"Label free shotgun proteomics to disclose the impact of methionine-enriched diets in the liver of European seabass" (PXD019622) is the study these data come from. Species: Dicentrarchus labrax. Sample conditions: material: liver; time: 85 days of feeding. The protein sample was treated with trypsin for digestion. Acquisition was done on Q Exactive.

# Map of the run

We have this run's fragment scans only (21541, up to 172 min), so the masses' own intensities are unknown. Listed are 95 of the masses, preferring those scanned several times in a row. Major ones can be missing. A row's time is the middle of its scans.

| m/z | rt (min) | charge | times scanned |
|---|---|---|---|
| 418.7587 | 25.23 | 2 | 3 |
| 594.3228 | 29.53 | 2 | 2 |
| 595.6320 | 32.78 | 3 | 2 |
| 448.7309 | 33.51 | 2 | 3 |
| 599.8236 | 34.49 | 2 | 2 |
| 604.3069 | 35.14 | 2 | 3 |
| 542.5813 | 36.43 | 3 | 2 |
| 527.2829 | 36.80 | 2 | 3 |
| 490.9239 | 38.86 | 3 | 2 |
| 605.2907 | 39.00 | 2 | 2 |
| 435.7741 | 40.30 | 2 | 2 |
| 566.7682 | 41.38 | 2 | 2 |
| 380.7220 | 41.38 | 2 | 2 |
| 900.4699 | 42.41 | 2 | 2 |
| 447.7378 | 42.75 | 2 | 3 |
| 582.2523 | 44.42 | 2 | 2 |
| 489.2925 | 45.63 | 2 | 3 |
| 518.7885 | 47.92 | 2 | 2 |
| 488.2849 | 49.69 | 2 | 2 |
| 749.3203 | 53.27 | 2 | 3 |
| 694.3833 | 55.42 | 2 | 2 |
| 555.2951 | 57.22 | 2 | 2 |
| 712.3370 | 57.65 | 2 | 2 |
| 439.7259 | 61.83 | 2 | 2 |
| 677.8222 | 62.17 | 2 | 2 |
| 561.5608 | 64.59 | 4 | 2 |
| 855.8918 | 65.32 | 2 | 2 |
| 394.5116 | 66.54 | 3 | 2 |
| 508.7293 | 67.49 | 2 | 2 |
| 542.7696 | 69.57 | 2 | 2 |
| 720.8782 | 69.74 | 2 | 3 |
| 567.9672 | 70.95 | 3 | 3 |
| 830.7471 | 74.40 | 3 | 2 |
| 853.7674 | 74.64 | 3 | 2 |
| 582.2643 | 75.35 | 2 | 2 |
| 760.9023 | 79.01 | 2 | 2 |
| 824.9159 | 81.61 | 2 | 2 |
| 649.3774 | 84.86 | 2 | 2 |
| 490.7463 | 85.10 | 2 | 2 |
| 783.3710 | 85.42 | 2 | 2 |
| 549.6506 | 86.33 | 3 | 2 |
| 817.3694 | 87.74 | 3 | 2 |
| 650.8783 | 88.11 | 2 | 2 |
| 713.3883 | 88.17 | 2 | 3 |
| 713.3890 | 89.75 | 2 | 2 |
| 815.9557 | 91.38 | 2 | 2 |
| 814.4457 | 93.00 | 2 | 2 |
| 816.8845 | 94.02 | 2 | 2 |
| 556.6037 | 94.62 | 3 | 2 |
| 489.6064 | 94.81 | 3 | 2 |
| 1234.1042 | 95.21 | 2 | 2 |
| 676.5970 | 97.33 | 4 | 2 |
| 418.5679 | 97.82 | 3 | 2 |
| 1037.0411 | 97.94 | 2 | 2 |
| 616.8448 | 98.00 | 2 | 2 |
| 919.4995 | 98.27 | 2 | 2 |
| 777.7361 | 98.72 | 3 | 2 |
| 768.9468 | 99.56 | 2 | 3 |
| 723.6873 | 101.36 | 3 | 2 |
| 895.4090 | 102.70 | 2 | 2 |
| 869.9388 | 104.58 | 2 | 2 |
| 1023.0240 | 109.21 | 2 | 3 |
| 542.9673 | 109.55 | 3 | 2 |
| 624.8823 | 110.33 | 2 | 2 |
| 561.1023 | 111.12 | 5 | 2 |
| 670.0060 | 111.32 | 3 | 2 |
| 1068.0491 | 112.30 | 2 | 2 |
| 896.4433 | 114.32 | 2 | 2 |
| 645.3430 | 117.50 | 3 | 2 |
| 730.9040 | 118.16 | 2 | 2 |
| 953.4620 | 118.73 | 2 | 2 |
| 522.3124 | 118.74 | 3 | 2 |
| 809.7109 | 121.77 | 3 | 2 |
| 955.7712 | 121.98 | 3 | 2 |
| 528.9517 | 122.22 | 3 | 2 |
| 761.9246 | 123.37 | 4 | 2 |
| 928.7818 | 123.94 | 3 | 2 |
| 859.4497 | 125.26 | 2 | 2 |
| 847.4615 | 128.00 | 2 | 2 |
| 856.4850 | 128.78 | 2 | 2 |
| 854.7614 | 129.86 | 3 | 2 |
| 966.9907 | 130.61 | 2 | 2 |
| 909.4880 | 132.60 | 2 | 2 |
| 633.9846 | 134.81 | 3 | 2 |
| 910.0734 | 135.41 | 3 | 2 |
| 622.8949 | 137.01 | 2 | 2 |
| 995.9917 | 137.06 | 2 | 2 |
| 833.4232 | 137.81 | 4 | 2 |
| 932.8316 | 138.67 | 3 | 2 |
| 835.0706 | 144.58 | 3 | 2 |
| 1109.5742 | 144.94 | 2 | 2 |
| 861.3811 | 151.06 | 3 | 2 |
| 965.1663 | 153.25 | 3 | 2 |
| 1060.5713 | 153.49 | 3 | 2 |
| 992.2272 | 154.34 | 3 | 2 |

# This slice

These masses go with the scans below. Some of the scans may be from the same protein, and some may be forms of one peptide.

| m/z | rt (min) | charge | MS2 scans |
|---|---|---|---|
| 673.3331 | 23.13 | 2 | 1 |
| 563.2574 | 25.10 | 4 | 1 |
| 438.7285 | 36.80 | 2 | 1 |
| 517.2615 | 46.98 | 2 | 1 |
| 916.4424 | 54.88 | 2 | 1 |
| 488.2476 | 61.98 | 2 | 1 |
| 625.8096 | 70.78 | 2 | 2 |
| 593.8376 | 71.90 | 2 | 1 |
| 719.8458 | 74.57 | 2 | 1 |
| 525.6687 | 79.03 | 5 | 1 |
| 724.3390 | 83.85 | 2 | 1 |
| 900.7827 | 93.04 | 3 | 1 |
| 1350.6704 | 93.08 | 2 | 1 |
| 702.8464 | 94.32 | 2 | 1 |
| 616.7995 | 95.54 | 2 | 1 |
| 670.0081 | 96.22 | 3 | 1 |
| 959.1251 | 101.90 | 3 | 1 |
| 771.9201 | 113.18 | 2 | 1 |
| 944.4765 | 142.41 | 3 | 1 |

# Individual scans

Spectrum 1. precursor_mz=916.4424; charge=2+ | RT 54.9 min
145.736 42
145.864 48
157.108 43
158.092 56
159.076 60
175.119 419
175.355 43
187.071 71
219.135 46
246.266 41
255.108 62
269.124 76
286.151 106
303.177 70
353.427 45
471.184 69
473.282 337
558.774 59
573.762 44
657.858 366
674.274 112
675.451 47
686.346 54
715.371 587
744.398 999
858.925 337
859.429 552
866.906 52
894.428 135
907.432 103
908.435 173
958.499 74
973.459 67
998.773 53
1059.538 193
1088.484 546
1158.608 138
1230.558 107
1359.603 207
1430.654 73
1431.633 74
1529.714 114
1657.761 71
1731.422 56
Likeliest peptide: DATDDRVTVDAAEAVQR
Probability: 0.99
Protein: Isocitrate dehydrogenase [NADP] (idh1, A0A8C4IYQ0)
Annotated peaks:
175.119,y1 +R
303.177,y2 +Q
473.282,y4 +AV
744.398,y7 +AAE
859.429,y8 +D
958.499,y9 +V
1059.538,y10 +T
1158.608,y11 +V
657.858,y12++ +R
715.371,y13++ +D
858.925,y16++ +ATD
187.071,b2 +DA
674.274,b6
973.459,b9 +VTV
1088.484,b10 +D
1230.558,b12 +AA
1359.603,b13 +E
1529.714,b15 +AV
1657.761,b16 +Q
157.108,y1-H2O
158.092,y1-NH3
286.151,y2-NH3
159.076,a2
907.432,p-H2O++

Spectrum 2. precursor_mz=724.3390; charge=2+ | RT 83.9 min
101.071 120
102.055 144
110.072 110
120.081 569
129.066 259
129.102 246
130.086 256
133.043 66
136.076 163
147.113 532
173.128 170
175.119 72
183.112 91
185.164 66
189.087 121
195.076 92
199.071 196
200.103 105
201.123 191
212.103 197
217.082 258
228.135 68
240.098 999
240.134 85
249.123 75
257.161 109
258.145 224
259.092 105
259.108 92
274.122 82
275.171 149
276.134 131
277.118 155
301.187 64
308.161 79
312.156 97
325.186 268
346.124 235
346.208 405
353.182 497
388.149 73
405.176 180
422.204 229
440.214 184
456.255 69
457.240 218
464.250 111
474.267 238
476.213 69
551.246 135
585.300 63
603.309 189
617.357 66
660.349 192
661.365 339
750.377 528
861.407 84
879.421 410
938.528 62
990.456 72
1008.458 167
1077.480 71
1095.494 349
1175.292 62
Likeliest peptide: (-17.03)-QQLSEEFEQAQK
Probability: 0.99
Protein: Ribosome binding protein 1a (A0A8C4DB07)
Annotated peaks:
147.113,y1 +K
275.171,y2 +Q
346.208,y3 +A
474.267,y4 +Q
603.309,y5 +E
750.377,y6 +F
879.421,y7 +E
1008.458,y8 +E
1095.494,y9 +S
240.098,b2 +(-17.03)-QQ
353.182,b3 +L
440.214,b4 +S
129.102,y1-H2O
130.086,y1-NH3
257.161,y2-H2O
258.145,y2-NH3
456.255,y4-H2O
457.240,y4-NH3
585.300,y5-H2O
861.407,y7-H2O
990.456,y8-H2O
1077.480,y9-H2O
422.204,b4-H2O
551.246,b5-H2O
212.103,a2
325.186,a3
173.128,int. LS-CO
183.112,int. LS-H2O
189.087,int. SE-CO
199.071,int. SE-H2O
200.103,int. QA
201.123,int. LS
217.082,int. SE
249.123,int. EF-CO
259.092,int. EE
259.108,int. EF-H2O
277.118,int. EF
346.124,int. SEE
405.176,int. FEQ
476.213,int. FEQA
101.071,imm. Q
102.055,imm. E
120.081,imm. F

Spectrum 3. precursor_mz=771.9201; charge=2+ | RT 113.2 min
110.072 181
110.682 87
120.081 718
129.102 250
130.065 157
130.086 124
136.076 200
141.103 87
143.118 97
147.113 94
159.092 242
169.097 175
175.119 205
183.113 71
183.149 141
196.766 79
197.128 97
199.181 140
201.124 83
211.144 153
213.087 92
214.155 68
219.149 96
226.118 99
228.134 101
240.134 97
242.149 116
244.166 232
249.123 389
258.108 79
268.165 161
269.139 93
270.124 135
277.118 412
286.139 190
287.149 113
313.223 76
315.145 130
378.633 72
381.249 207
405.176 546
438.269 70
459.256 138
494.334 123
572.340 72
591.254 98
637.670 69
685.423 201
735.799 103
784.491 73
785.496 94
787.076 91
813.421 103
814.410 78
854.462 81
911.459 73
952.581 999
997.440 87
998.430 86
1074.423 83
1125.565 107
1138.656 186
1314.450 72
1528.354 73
Likeliest peptide: FEQWPAVLITNPK
Probability: 0.99
Protein: Transmembrane protein 62 (A0A8P4GDY0)
Annotated peaks:
147.113,y1 +K
244.166,y2 +P
459.256,y4 +TN
572.340,y5 +I
685.423,y6 +L
784.491,y7 +V
952.581,y9 +PA
1138.656,y10 +W
277.118,b2 +FE
405.176,b3 +Q
591.254,b4 +W
129.102,y1-H2O
130.086,y1-NH3
249.123,a2
141.103,int. PA-CO
169.097,int. PA
258.108,int. EQ
268.165,int. PAV
287.149,int. QW-CO
315.145,int. QW
381.249,int. PAVL
494.334,int. PAVLI
120.081,imm. F
159.092,imm. W

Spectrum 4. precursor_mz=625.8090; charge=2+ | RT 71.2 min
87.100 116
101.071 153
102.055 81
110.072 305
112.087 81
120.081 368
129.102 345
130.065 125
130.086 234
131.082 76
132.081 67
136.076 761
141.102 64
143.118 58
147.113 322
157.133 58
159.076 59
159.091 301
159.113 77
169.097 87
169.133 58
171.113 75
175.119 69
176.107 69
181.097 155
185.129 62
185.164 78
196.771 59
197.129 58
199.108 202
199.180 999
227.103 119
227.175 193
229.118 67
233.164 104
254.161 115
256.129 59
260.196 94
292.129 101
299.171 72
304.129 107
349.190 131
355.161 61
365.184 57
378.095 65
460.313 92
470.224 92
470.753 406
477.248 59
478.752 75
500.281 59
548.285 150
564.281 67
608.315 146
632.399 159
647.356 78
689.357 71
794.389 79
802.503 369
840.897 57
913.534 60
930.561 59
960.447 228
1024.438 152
Likeliest peptide: LIDDM(+15.99)VAQAMK
Probability: 0.99
Protein: Isocitrate dehydrogenase [NADP] (idh1, A0A8C4IYQ0)
Annotated peaks:
147.113,y1 +K
349.190,y3 +AM
477.248,y4 +Q
548.285,y5 +A
647.356,y6 +V
794.389,y7 +M(+15.99)
1024.438,y9 +DD
227.175,b2 +LI
129.102,y1-H2O
130.086,y1-NH3
960.447,y9-CH4SO
199.180,a2
299.171,int. VAQ
378.095,int. DDM(+15.99)
101.071,imm. Q
Probable co-eluting peptide: GTYQGLTATVLK [z=2] - b2 159.076, y2 260.196, y4 460.313, y6 632.399, y8 802.503, y9 930.561

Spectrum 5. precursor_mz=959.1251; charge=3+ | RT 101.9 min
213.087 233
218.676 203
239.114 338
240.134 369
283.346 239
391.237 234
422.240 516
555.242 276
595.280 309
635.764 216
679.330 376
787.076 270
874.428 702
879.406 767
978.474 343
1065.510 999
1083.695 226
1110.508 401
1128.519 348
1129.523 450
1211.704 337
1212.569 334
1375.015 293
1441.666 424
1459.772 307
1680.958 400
Likeliest peptide: EKPDLNDQTSPPLNNFSVAEC(+57.02)QLMK
Probability: 0.90
Protein: non-specific serine/threonine protein kinase (A0A8C4GKN3)
Annotated peaks:
391.237,y3 +LMK
679.330,y5 +C(+57.02)Q
879.406,y7 +AE
978.474,y8 +V
1065.510,y9 +S
1212.569,y10 +F
874.428,y15++
1128.519,b10
240.134,b2-H2O
1110.508,b10-H2O
213.087,int. PD
422.240,int. PPLN
555.242,int. PDLND
1129.523,b10 isotope

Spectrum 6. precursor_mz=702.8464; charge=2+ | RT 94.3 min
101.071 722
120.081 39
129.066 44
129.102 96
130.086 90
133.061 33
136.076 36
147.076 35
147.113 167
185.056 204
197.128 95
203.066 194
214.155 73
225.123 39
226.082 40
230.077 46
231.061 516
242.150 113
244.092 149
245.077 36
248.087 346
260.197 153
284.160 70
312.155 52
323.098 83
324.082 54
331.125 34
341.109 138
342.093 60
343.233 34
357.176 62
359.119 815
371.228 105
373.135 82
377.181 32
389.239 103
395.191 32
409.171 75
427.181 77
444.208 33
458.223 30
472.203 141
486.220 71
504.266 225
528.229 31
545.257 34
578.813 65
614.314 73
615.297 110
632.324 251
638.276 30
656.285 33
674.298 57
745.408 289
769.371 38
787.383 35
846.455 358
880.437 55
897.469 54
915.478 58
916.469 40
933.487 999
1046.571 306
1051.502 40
Likeliest peptide: DDQLSTLQDELK
Probability: 0.99
Protein: Ribosome binding protein 1a (A0A8C4DB07)
Annotated peaks:
147.113,y1 +K
260.197,y2 +L
389.239,y3 +E
504.266,y4 +D
632.324,y5 +Q
745.408,y6 +L
846.455,y7 +T
933.487,y8 +S
1046.571,y9 +L
231.061,b2 +DD
359.119,b3 +Q
472.203,b4 +L
129.102,y1-H2O
130.086,y1-NH3
371.228,y3-H2O
614.314,y5-H2O
615.297,y5-NH3
915.478,y8-H2O
916.469,y8-NH3
578.813,y10-H2O++
341.109,b3-H2O
342.093,b3-NH3
203.066,a2
331.125,a3
444.208,a4
214.155,int. QL-CO
242.150,int. QL
244.092,int. DQ
245.077,int. DE
357.176,int. DQL
373.135,int. QDE
458.223,int. TLQD
486.220,int. LQDE
101.071,imm. Q

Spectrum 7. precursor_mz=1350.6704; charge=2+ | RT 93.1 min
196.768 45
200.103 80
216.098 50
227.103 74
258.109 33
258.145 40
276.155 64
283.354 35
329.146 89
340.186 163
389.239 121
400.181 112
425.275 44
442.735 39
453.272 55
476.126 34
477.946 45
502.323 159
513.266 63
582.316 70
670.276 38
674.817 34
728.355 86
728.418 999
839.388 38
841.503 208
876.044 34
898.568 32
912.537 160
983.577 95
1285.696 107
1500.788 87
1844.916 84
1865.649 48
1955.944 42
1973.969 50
Likeliest peptide: AQEALSQQSQESQSNTAALPELLEK
Probability: 0.99
Protein: Ribosome binding protein 1a (A0A8C4DB07)
Annotated peaks:
276.155,y2 +EK
389.239,y3 +L
502.323,y4 +L
728.418,y6 +PE
841.503,y7 +L
912.537,y8 +A
983.577,y9 +A
1285.696,y12 +SNT
1500.788,y14 +SQ
1844.916,y17 +SQE
200.103,b2 +AQ
329.146,b3 +E
400.181,b4 +A
513.266,b5 +L
728.355,b7 +SQ
258.145,y2-H2O
1955.944,y18-NH3
839.388,b8-NH3
216.098,int. SQ
227.103,int. PE
258.109,int. QE
340.186,int. LPE
453.272,int. LPEL
582.316,int. PELLE

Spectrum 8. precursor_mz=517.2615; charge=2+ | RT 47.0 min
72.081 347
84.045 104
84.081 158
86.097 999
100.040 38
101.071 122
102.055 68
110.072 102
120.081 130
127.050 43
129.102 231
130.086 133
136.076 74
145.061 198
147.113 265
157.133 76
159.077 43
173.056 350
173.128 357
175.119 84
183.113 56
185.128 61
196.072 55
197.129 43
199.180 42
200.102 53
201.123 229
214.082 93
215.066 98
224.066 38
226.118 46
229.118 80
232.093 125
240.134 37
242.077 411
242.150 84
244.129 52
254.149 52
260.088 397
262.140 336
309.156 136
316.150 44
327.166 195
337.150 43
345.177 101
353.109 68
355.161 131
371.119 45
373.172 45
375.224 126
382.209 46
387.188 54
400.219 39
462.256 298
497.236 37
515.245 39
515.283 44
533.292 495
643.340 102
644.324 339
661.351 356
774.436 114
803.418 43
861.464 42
Likeliest peptide: N(+0.98)GSLQASLDK
Probability: 0.99
Protein: Ribosome binding protein 1a (A0A8C4DB07)
Annotated peaks:
147.113,y1 +K
262.140,y2 +D
375.224,y3 +L
462.256,y4 +S
533.292,y5 +A
661.351,y6 +Q
774.436,y7 +L
861.464,y8 +S
173.056,b2 +N(+0.98)G
260.088,b3 +S
373.172,b4 +L
129.102,y1-H2O
130.086,y1-NH3
244.129,y2-H2O
515.283,y5-H2O
643.340,y6-H2O
644.324,y6-NH3
242.077,b3-H2O
355.161,b4-H2O
145.061,a2
232.093,a3
345.177,a4
159.077,int. AS
173.128,int. SL-CO
183.113,int. SL-H2O
200.102,int. QA
201.123,int. SL
229.118,int. LD
242.150,int. LQ
316.150,int. SLD
387.188,int. ASLD
400.219,int. SLQA
84.045,imm. Q-NH3
84.081,imm. K-NH3
86.097,imm. L/I
101.071,imm. Q

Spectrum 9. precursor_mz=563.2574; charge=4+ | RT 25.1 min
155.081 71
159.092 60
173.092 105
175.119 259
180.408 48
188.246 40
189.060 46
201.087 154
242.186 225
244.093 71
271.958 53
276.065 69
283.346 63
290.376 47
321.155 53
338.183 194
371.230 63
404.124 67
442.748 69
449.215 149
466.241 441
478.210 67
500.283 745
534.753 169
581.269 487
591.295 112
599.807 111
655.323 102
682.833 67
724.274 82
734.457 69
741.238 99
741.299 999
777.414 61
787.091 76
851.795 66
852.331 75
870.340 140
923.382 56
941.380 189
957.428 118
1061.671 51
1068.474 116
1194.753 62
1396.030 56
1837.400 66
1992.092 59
Likeliest peptide: LKEAEESHGSLQAEC(+57.02)DQYR
Probability: 0.99
Protein: Ribosome binding protein 1a (A0A8C4DB07)
Annotated peaks:
175.119,y1 +R
338.183,y2 +Y
466.241,y3 +Q
581.269,y4 +D
741.299,y5 +C(+57.02)
870.340,y6 +E
941.380,y7 +A
242.186,b2 +LK
371.230,b3 +E
534.753,b10++
591.295,b11++ +L
655.323,b12++ +Q
321.155,y2-NH3
449.215,y3-NH3
724.274,y5-NH3
852.331,y6-H2O
173.092,int. EA-CO
201.087,int. EA
244.093,int. DQ
276.065,int. C(+57.02)D
404.124,int. C(+57.02)DQ

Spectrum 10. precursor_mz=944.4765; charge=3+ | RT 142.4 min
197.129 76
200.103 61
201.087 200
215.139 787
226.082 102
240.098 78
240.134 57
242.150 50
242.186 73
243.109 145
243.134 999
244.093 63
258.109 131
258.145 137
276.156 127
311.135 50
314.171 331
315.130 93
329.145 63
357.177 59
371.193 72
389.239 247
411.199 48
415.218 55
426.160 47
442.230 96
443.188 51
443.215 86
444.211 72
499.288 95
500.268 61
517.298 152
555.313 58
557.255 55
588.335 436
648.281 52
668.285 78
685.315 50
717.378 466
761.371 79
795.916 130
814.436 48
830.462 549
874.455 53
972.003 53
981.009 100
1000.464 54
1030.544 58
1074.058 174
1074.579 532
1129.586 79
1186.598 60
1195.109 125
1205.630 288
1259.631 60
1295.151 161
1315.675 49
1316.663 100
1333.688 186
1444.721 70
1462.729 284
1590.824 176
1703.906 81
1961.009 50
Likeliest peptide: LEAENQSVEQLKEQMMLLEAQLEK
Probability: 0.99
Protein: Ribosome binding protein 1a (A0A8C4DB07)
Annotated peaks:
276.156,y2 +EK
389.239,y3 +L
517.298,y4 +Q
588.335,y5 +A
717.378,y6 +E
830.462,y7 +L
1074.579,y9 +ML
1205.630,y10 +M
1333.688,y11 +Q
1462.729,y12 +E
1590.824,y13 +K
795.916,y13++
1703.906,y14 +L
1961.009,y16 +EQ
981.009,y16++
1030.544,y17++ +V
1074.058,y18++ +S
1195.109,y20++ +NQ
1259.631,y21++ +E
1295.151,y22++ +A
243.134,b2 +LE
314.171,b3 +A
443.215,b4 +E
557.255,b5 +N
685.315,b6 +Q
1000.464,b9 +SVE
258.145,y2-H2O
499.288,y4-H2O
500.268,y4-NH3
1315.675,y11-H2O
1316.663,y11-NH3
1444.721,y12-H2O
972.003,y16-H2O++
1186.598,y20-NH3++
668.285,b6-NH3
215.139,a2
415.218,a4
200.103,int. AQ
201.087,int. EA
226.082,int. EN-H2O
240.098,int. EQ-H2O
242.150,int. QL
242.186,int. LK
243.109,int. NQ
244.093,int. EN
258.109,int. EQ
311.135,int. EAQ-H2O
315.130,int. AEN
329.145,int. EAQ
357.177,int. VEQ
371.193,int. EQL
442.230,int. LEAQ
443.188,int. AENQ
444.211,int. QSVE

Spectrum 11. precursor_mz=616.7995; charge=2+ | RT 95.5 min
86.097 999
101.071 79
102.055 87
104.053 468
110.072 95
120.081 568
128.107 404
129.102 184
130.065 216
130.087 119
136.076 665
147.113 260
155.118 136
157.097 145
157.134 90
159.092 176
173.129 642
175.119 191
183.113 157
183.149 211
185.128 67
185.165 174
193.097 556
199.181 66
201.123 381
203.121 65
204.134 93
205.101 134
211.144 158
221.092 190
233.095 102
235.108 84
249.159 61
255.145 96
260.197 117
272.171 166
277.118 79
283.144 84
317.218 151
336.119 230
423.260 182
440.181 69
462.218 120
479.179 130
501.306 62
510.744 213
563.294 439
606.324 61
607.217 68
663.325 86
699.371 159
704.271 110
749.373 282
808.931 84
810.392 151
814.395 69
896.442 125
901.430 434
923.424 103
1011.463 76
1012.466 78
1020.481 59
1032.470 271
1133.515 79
Likeliest peptide: VTMSDFEYLK
Probability: 0.99
Protein: non-specific serine/threonine protein kinase (A0A8C4GKN3)
Annotated peaks:
147.113,y1 +K
260.197,y2 +L
423.260,y3 +Y
699.371,y5 +FE
814.395,y6 +D
901.430,y7 +S
1032.470,y8 +M
1133.515,y9 +T
201.123,b2 +VT
129.102,y1-H2O
130.087,y1-NH3
183.113,b2-H2O
173.129,a2
205.101,int. TM-CO
233.095,int. TM
277.118,int. FE
440.181,int. FEY
479.179,int. SDFE
86.097,imm. L/I
102.055,imm. E
104.053,imm. M
120.081,imm. F
136.076,imm. Y

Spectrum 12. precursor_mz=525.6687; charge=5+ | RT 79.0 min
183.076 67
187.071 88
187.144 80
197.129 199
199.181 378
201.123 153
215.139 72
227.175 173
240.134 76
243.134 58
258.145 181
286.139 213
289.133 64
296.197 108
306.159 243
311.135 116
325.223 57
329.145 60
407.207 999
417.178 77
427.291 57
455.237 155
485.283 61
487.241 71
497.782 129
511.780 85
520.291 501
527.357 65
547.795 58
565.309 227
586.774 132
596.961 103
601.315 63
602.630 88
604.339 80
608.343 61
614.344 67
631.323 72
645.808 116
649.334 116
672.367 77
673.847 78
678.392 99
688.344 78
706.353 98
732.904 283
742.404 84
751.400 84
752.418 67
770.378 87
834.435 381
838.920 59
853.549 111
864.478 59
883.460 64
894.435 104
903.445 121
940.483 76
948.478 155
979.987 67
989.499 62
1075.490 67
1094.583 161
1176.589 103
Likeliest peptide: EAQAHKEELEQVREQLGEITMR
Probability: 0.90
Protein: Ribosome binding protein 1a (A0A8C4DB07)
Annotated peaks:
306.159,y2 +MR
407.207,y3 +T
520.291,y4 +I
649.334,y5 +E
706.353,y6 +G
329.145,b3 +EAQ
903.445,b15++
602.630,b15+++
289.133,y2-NH3
631.323,y5-H2O
688.344,y6-H2O
183.076,b2-H2O
311.135,b3-H2O
894.435,b15-H2O++
979.987,b17-NH3++

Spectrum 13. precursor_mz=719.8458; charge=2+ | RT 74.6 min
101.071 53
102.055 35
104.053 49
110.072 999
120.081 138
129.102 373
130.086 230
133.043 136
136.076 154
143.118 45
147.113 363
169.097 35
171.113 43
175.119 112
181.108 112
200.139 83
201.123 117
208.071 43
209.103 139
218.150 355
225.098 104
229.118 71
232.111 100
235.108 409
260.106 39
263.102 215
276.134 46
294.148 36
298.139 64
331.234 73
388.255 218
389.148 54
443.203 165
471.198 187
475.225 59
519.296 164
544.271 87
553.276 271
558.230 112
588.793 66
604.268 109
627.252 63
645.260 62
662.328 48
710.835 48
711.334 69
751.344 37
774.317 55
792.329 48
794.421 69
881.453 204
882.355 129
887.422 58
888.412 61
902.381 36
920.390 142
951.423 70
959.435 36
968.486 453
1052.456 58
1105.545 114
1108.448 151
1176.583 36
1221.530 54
Likeliest peptide: DFAHSSFQMGLAK
Probability: 0.99
Protein: Isocitrate dehydrogenase [NADP] (idh1, A0A8C4IYQ0)
Annotated peaks:
147.113,y1 +K
218.150,y2 +A
331.234,y3 +L
388.255,y4 +G
519.296,y5 +M
794.421,y7 +FQ
881.453,y8 +S
968.486,y9 +S
1105.545,y10 +H
553.276,y10++
1176.583,y11 +A
588.793,y11++
662.328,y12++ +F
263.102,b2 +DF
471.198,b4 +AH
558.230,b5 +S
645.260,b6 +S
792.329,b7 +F
920.390,b8 +Q
1108.448,b10 +MG
1221.530,b11 +L
129.102,y1-H2O
130.086,y1-NH3
200.139,y2-H2O
201.123,y2-NH3
544.271,y10-H2O++
627.252,b6-H2O
774.317,b7-H2O
902.381,b8-H2O
235.108,a2
443.203,a4
710.835,p-H2O++
711.334,p-NH3++
143.118,int. GL-CO
171.113,int. GL
181.108,int. AH-CO
209.103,int. AH
225.098,int. HS
232.111,int. QM-CO
260.106,int. QM
276.134,int. FQ
101.071,imm. Q
104.053,imm. M
110.072,imm. H
120.081,imm. F

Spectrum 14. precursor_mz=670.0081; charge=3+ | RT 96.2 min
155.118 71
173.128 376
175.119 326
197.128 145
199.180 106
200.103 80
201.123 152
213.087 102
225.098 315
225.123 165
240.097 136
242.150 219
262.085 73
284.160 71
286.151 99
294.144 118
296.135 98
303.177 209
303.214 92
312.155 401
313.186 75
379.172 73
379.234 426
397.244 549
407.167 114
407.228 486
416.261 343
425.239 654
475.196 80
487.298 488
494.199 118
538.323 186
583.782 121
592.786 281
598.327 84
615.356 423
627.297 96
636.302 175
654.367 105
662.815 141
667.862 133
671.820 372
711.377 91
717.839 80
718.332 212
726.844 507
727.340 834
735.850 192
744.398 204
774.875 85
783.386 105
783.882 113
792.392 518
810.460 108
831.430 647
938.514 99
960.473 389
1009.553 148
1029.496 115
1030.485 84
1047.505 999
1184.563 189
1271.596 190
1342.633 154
Likeliest peptide: (-17.03)-QLSLLQASHSESEQALQR
Probability: 0.99
Protein: Ribosome binding protein 1a (A0A8C4DB07)
Annotated peaks:
175.119,y1 +R
303.177,y2 +Q
416.261,y3 +L
487.298,y4 +A
615.356,y5 +Q
744.398,y6 +E
831.430,y7 +S
960.473,y8 +E
1047.505,y9 +S
1184.563,y10 +H
592.786,y10++
1271.596,y11 +S
636.302,y11++
1342.633,y12 +A
671.820,y12++
735.850,y13++ +Q
792.392,y14++ +L
225.123,b2 +(-17.03)-QL
312.155,b3 +S
425.239,b4 +L
538.323,b5 +L
286.151,y2-NH3
598.327,y5-NH3
1029.496,y9-H2O
1030.485,y9-NH3
583.782,y10-H2O++
627.297,y11-H2O++
662.815,y12-H2O++
726.844,y13-H2O++
727.340,y13-NH3++
783.386,y14-H2O++
783.882,y14-NH3++
294.144,b3-H2O
407.228,b4-H2O
197.128,a2
284.160,a3
397.244,a4
173.128,int. LS-CO
200.103,int. QA
201.123,int. LS
225.098,int. SH
242.150,int. LQ
296.135,int. ASH
313.186,int. LQA
Probable co-eluting peptide: TC(+57.02)NVLVALEQQSPDIAQGVHVDRK [z=4] - b2 262.085, y2 303.214, b4 475.196, y5 654.367, y7 810.460, y8 938.514, y9 1009.553

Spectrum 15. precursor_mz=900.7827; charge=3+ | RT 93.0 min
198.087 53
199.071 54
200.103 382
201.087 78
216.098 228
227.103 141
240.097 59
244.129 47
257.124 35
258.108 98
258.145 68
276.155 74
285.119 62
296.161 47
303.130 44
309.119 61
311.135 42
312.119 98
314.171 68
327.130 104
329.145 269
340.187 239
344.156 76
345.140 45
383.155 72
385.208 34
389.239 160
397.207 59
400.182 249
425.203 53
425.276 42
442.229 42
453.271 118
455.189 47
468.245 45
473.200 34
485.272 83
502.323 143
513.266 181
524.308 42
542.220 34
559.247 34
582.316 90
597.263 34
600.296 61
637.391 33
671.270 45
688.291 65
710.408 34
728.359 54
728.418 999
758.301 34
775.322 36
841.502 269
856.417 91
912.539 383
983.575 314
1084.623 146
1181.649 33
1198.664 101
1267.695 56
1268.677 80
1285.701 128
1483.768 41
Same neutral mass as scan 7, in a different charge state and at about the same time. Shared peaks include that scan's y2, y3, y4, y6, y7, y8, y9 and y12.
Likeliest peptide: AQEALSQQSQESQSNTAALPELLEK
Probability: 0.99
Protein: Ribosome binding protein 1a (A0A8C4DB07)
Annotated peaks:
276.155,y2 +EK
389.239,y3 +L
502.323,y4 +L
728.418,y6 +PE
841.502,y7 +L
912.539,y8 +A
983.575,y9 +A
1084.623,y10 +T
1198.664,y11 +N
1285.701,y12 +S
200.103,b2 +AQ
329.145,b3 +E
400.182,b4 +A
513.266,b5 +L
600.296,b6 +S
728.359,b7 +Q
856.417,b8 +Q
258.145,y2-H2O
710.408,y6-H2O
1181.649,y11-NH3
1267.695,y12-H2O
1268.677,y12-NH3
1483.768,y14-NH3
311.135,b3-H2O
312.119,b3-NH3
383.155,b4-NH3
485.272,a5
198.087,int. SQ-H2O
201.087,int. EA
216.098,int. SQ
227.103,int. PE
240.097,int. QE-H2O
244.129,int. TAA
257.124,int. QQ
258.108,int. QE
285.119,int. SQS-H2O
296.161,int. EAL-H2O
303.130,int. SQS
314.171,int. EAL
327.130,int. SQE-H2O
340.187,int. LPE
344.156,int. SQQ
345.140,int. SQE
442.229,int. QEAL
453.271,int. LPEL
473.200,int. QSQE
582.316,int. PELLE

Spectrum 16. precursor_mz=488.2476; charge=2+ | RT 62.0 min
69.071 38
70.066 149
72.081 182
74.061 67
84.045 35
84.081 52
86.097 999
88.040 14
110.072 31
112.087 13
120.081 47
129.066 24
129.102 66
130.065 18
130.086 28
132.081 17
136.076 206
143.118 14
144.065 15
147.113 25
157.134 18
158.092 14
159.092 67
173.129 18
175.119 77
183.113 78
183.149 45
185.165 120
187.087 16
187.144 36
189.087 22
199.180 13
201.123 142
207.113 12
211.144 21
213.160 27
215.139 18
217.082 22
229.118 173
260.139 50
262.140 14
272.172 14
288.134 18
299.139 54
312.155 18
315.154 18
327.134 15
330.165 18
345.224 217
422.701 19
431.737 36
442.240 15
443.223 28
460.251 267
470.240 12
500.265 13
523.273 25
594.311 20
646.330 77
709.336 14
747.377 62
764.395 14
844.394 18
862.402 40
Likeliest peptide: IDTWN(+0.98)GLR
Probability: 0.99
Protein: Lysosome membrane protein 2 (scarb2a, A0A8C4DEG6)
Annotated peaks:
175.119,y1 +R
345.224,y3 +GL
460.251,y4 +N(+0.98)
646.330,y5 +W
747.377,y6 +T
862.402,y7 +D
229.118,b2 +ID
330.165,b3 +T
158.092,y1-NH3
442.240,y4-H2O
443.223,y4-NH3
315.154,y5-NH3++
844.394,y7-H2O
422.701,y7-H2O++
312.155,b3-H2O
201.123,a2
189.087,int. DT-CO
217.082,int. DT
260.139,int. TW-CO
288.134,int. TW
74.061,imm. T
86.097,imm. L/I
88.040,imm. D
112.087,imm. R-NH3
159.092,imm. W

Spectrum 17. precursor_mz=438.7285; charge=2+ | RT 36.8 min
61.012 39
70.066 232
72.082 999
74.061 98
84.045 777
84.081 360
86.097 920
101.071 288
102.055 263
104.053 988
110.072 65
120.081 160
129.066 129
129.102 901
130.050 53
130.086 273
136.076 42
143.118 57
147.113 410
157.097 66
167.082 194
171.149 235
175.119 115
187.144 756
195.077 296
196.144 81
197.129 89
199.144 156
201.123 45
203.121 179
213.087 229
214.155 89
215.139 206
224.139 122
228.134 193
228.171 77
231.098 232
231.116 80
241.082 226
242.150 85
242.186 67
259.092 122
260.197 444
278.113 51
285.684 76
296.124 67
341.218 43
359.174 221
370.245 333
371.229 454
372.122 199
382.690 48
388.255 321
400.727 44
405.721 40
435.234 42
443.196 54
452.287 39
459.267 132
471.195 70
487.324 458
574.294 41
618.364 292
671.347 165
Likeliest peptide: EEMVQLK
Probability: 0.99
Protein: Ribosome binding protein 1a (A0A8C4DB07)
Annotated peaks:
147.113,y1 +K
260.197,y2 +L
388.255,y3 +Q
487.324,y4 +V
618.364,y5 +M
259.092,b2 +EE
129.102,y1-H2O
130.086,y1-NH3
242.186,y2-H2O
370.245,y3-H2O
371.229,y3-NH3
241.082,b2-H2O
372.122,b3-H2O
471.195,b4-H2O
102.055,a1
231.098,a2
203.121,int. MV-CO
214.155,int. QL-CO
228.134,int. VQ
231.116,int. MV
242.150,int. QL
341.218,int. VQL
359.174,int. MVQ
72.082,imm. V
84.045,imm. E-H2O
84.081,imm. K-NH3
86.097,imm. L/I
101.071,imm. Q
104.053,imm. M

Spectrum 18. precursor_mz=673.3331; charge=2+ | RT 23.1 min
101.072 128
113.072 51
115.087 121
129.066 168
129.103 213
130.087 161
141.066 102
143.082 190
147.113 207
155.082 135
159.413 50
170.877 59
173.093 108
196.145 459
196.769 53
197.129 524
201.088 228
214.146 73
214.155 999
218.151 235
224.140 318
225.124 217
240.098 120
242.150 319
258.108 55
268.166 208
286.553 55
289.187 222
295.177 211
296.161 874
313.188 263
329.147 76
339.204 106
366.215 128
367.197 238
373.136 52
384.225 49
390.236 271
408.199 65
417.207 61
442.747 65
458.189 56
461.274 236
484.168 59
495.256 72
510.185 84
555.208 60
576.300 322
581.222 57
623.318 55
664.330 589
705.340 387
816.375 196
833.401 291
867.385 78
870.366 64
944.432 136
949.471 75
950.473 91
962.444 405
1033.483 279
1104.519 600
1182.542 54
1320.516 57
Likeliest peptide: QLAAEQEDATAAK
Probability: 0.99
Protein: Ribosome binding protein 1a (A0A8C4DB07)
Annotated peaks:
147.113,y1 +K
218.151,y2 +A
289.187,y3 +A
390.236,y4 +T
461.274,y5 +A
576.300,y6 +D
705.340,y7 +E
833.401,y8 +Q
417.207,y8++
962.444,y9 +E
1033.483,y10 +A
1104.519,y11 +A
242.150,b2 +QL
313.188,b3 +A
384.225,b4 +A
129.103,y1-H2O
130.087,y1-NH3
816.375,y8-NH3
408.199,y8-H2O++
944.432,y9-H2O
224.140,b2-H2O
225.124,b2-NH3
295.177,b3-H2O
296.161,b3-NH3
366.215,b4-H2O
367.197,b4-NH3
495.256,b5-H2O
623.318,b6-H2O
867.385,b8-H2O
101.072,a1
214.155,a2
664.330,p-H2O++
115.087,int. AA-CO
143.082,int. AA
155.082,int. AT-H2O
173.093,int. AT
201.088,int. AE
240.098,int. EQ-H2O
258.108,int. EQ
329.147,int. AEQ
373.136,int. QED
458.189,int. AEQE

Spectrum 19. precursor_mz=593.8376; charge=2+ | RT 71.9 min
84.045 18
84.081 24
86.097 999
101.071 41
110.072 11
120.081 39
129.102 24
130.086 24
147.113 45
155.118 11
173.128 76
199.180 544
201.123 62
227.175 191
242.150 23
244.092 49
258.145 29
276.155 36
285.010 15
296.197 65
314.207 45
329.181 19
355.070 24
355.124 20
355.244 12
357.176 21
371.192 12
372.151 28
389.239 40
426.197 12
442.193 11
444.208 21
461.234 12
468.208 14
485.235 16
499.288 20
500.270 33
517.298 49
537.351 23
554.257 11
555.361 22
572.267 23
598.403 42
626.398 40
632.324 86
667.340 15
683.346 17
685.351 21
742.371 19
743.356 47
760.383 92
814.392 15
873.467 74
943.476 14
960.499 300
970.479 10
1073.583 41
Likeliest peptide: ILSLQDQLEK
Probability: 0.99
Protein: Ribosome binding protein 1a (A0A8C4DB07)
Annotated peaks:
147.113,y1 +K
276.155,y2 +E
389.239,y3 +L
517.298,y4 +Q
632.324,y5 +D
760.383,y6 +Q
873.467,y7 +L
960.499,y8 +S
1073.583,y9 +L
227.175,b2 +IL
314.207,b3 +S
129.102,y1-H2O
130.086,y1-NH3
258.145,y2-H2O
499.288,y4-H2O
500.270,y4-NH3
742.371,y6-H2O
743.356,y6-NH3
943.476,y8-NH3
296.197,b3-H2O
199.180,a2
173.128,int. LS-CO
201.123,int. LS
242.150,int. LQ
244.092,int. QD
329.181,int. SLQ
357.176,int. LQD
371.192,int. QLE
372.151,int. QDQ
444.208,int. SLQD
485.235,int. LQDQ
84.045,imm. E-H2O
84.081,imm. K-NH3
86.097,imm. L/I
101.071,imm. Q
Probable co-eluting peptide: RVVISAPSADAPM(+15.99)FVMGVNHEK [z=4] - b3 355.244, b5 555.361, b6 626.398, y6 683.346, y7 814.392

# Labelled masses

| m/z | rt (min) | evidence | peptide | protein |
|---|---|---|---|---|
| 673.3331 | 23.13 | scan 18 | QLAAEQEDATAAK | Ribosome binding protein 1a (A0A8C4DB07) |
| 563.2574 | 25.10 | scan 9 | LKEAEESHGSLQAEC(+57.02)DQYR | Ribosome binding protein 1a (A0A8C4DB07) |
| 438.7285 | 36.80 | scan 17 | EEMVQLK | Ribosome binding protein 1a (A0A8C4DB07) |
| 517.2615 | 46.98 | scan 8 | N(+0.98)GSLQASLDK | Ribosome binding protein 1a (A0A8C4DB07) |
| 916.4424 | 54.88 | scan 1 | DATDDRVTVDAAEAVQR | idh1 |
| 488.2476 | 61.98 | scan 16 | IDTWN(+0.98)GLR | scarb2a |
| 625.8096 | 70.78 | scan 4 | LIDDM(+15.99)VAQAMK | idh1 |
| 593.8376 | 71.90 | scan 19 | ILSLQDQLEK | Ribosome binding protein 1a (A0A8C4DB07) |
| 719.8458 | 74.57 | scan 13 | DFAHSSFQMGLAK | idh1 |
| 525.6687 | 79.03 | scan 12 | EAQAHKEELEQVREQLGEITMR | Ribosome binding protein 1a (A0A8C4DB07) |
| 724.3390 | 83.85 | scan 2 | (-17.03)-QQLSEEFEQAQK | Ribosome binding protein 1a (A0A8C4DB07) |
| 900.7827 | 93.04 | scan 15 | AQEALSQQSQESQSNTAALPELLEK | Ribosome binding protein 1a (A0A8C4DB07) |
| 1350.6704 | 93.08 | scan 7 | AQEALSQQSQESQSNTAALPELLEK | Ribosome binding protein 1a (A0A8C4DB07) |
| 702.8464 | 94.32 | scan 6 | DDQLSTLQDELK | Ribosome binding protein 1a (A0A8C4DB07) |
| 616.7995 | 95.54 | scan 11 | VTMSDFEYLK | non-specific serine/threonine protein kinase (A0A8C4GKN3) |
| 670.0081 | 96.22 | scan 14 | (-17.03)-QLSLLQASHSESEQALQR | Ribosome binding protein 1a (A0A8C4DB07) |
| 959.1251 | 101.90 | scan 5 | EKPDLNDQTSPPLNNFSVAEC(+57.02)QLMK | non-specific serine/threonine protein kinase (A0A8C4GKN3) |
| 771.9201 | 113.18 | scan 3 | FEQWPAVLITNPK | Transmembrane protein 62 (A0A8P4GDY0) |
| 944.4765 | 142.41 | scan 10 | LEAENQSVEQLKEQMMLLEAQLEK | Ribosome binding protein 1a (A0A8C4DB07) |

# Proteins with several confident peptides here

- Scans 1, 4 and 13: 3 peptides of Isocitrate dehydrogenase [NADP] (idh1, A0A8C4IYQ0). These scans cover residues 67-83, 207-219 and 266-276 of its 431 residues.
- Scans 2, 6, 7, 8, 9, 10, 12, 14, 15, 17, 18 and 19: 11 peptides of Ribosome binding protein 1a (A0A8C4DB07). These scans cover residues 422-434, 494-503, 579-596, 612-621, 709-720, 760-766, 850-893, 938-961, 992-1013 and 1048-1059 of its 1160 residues.
- Scans 5 and 11: 2 peptides of non-specific serine/threonine protein kinase (A0A8C4GKN3). These scans cover residues 40-64 and 146-155 of its 521 residues.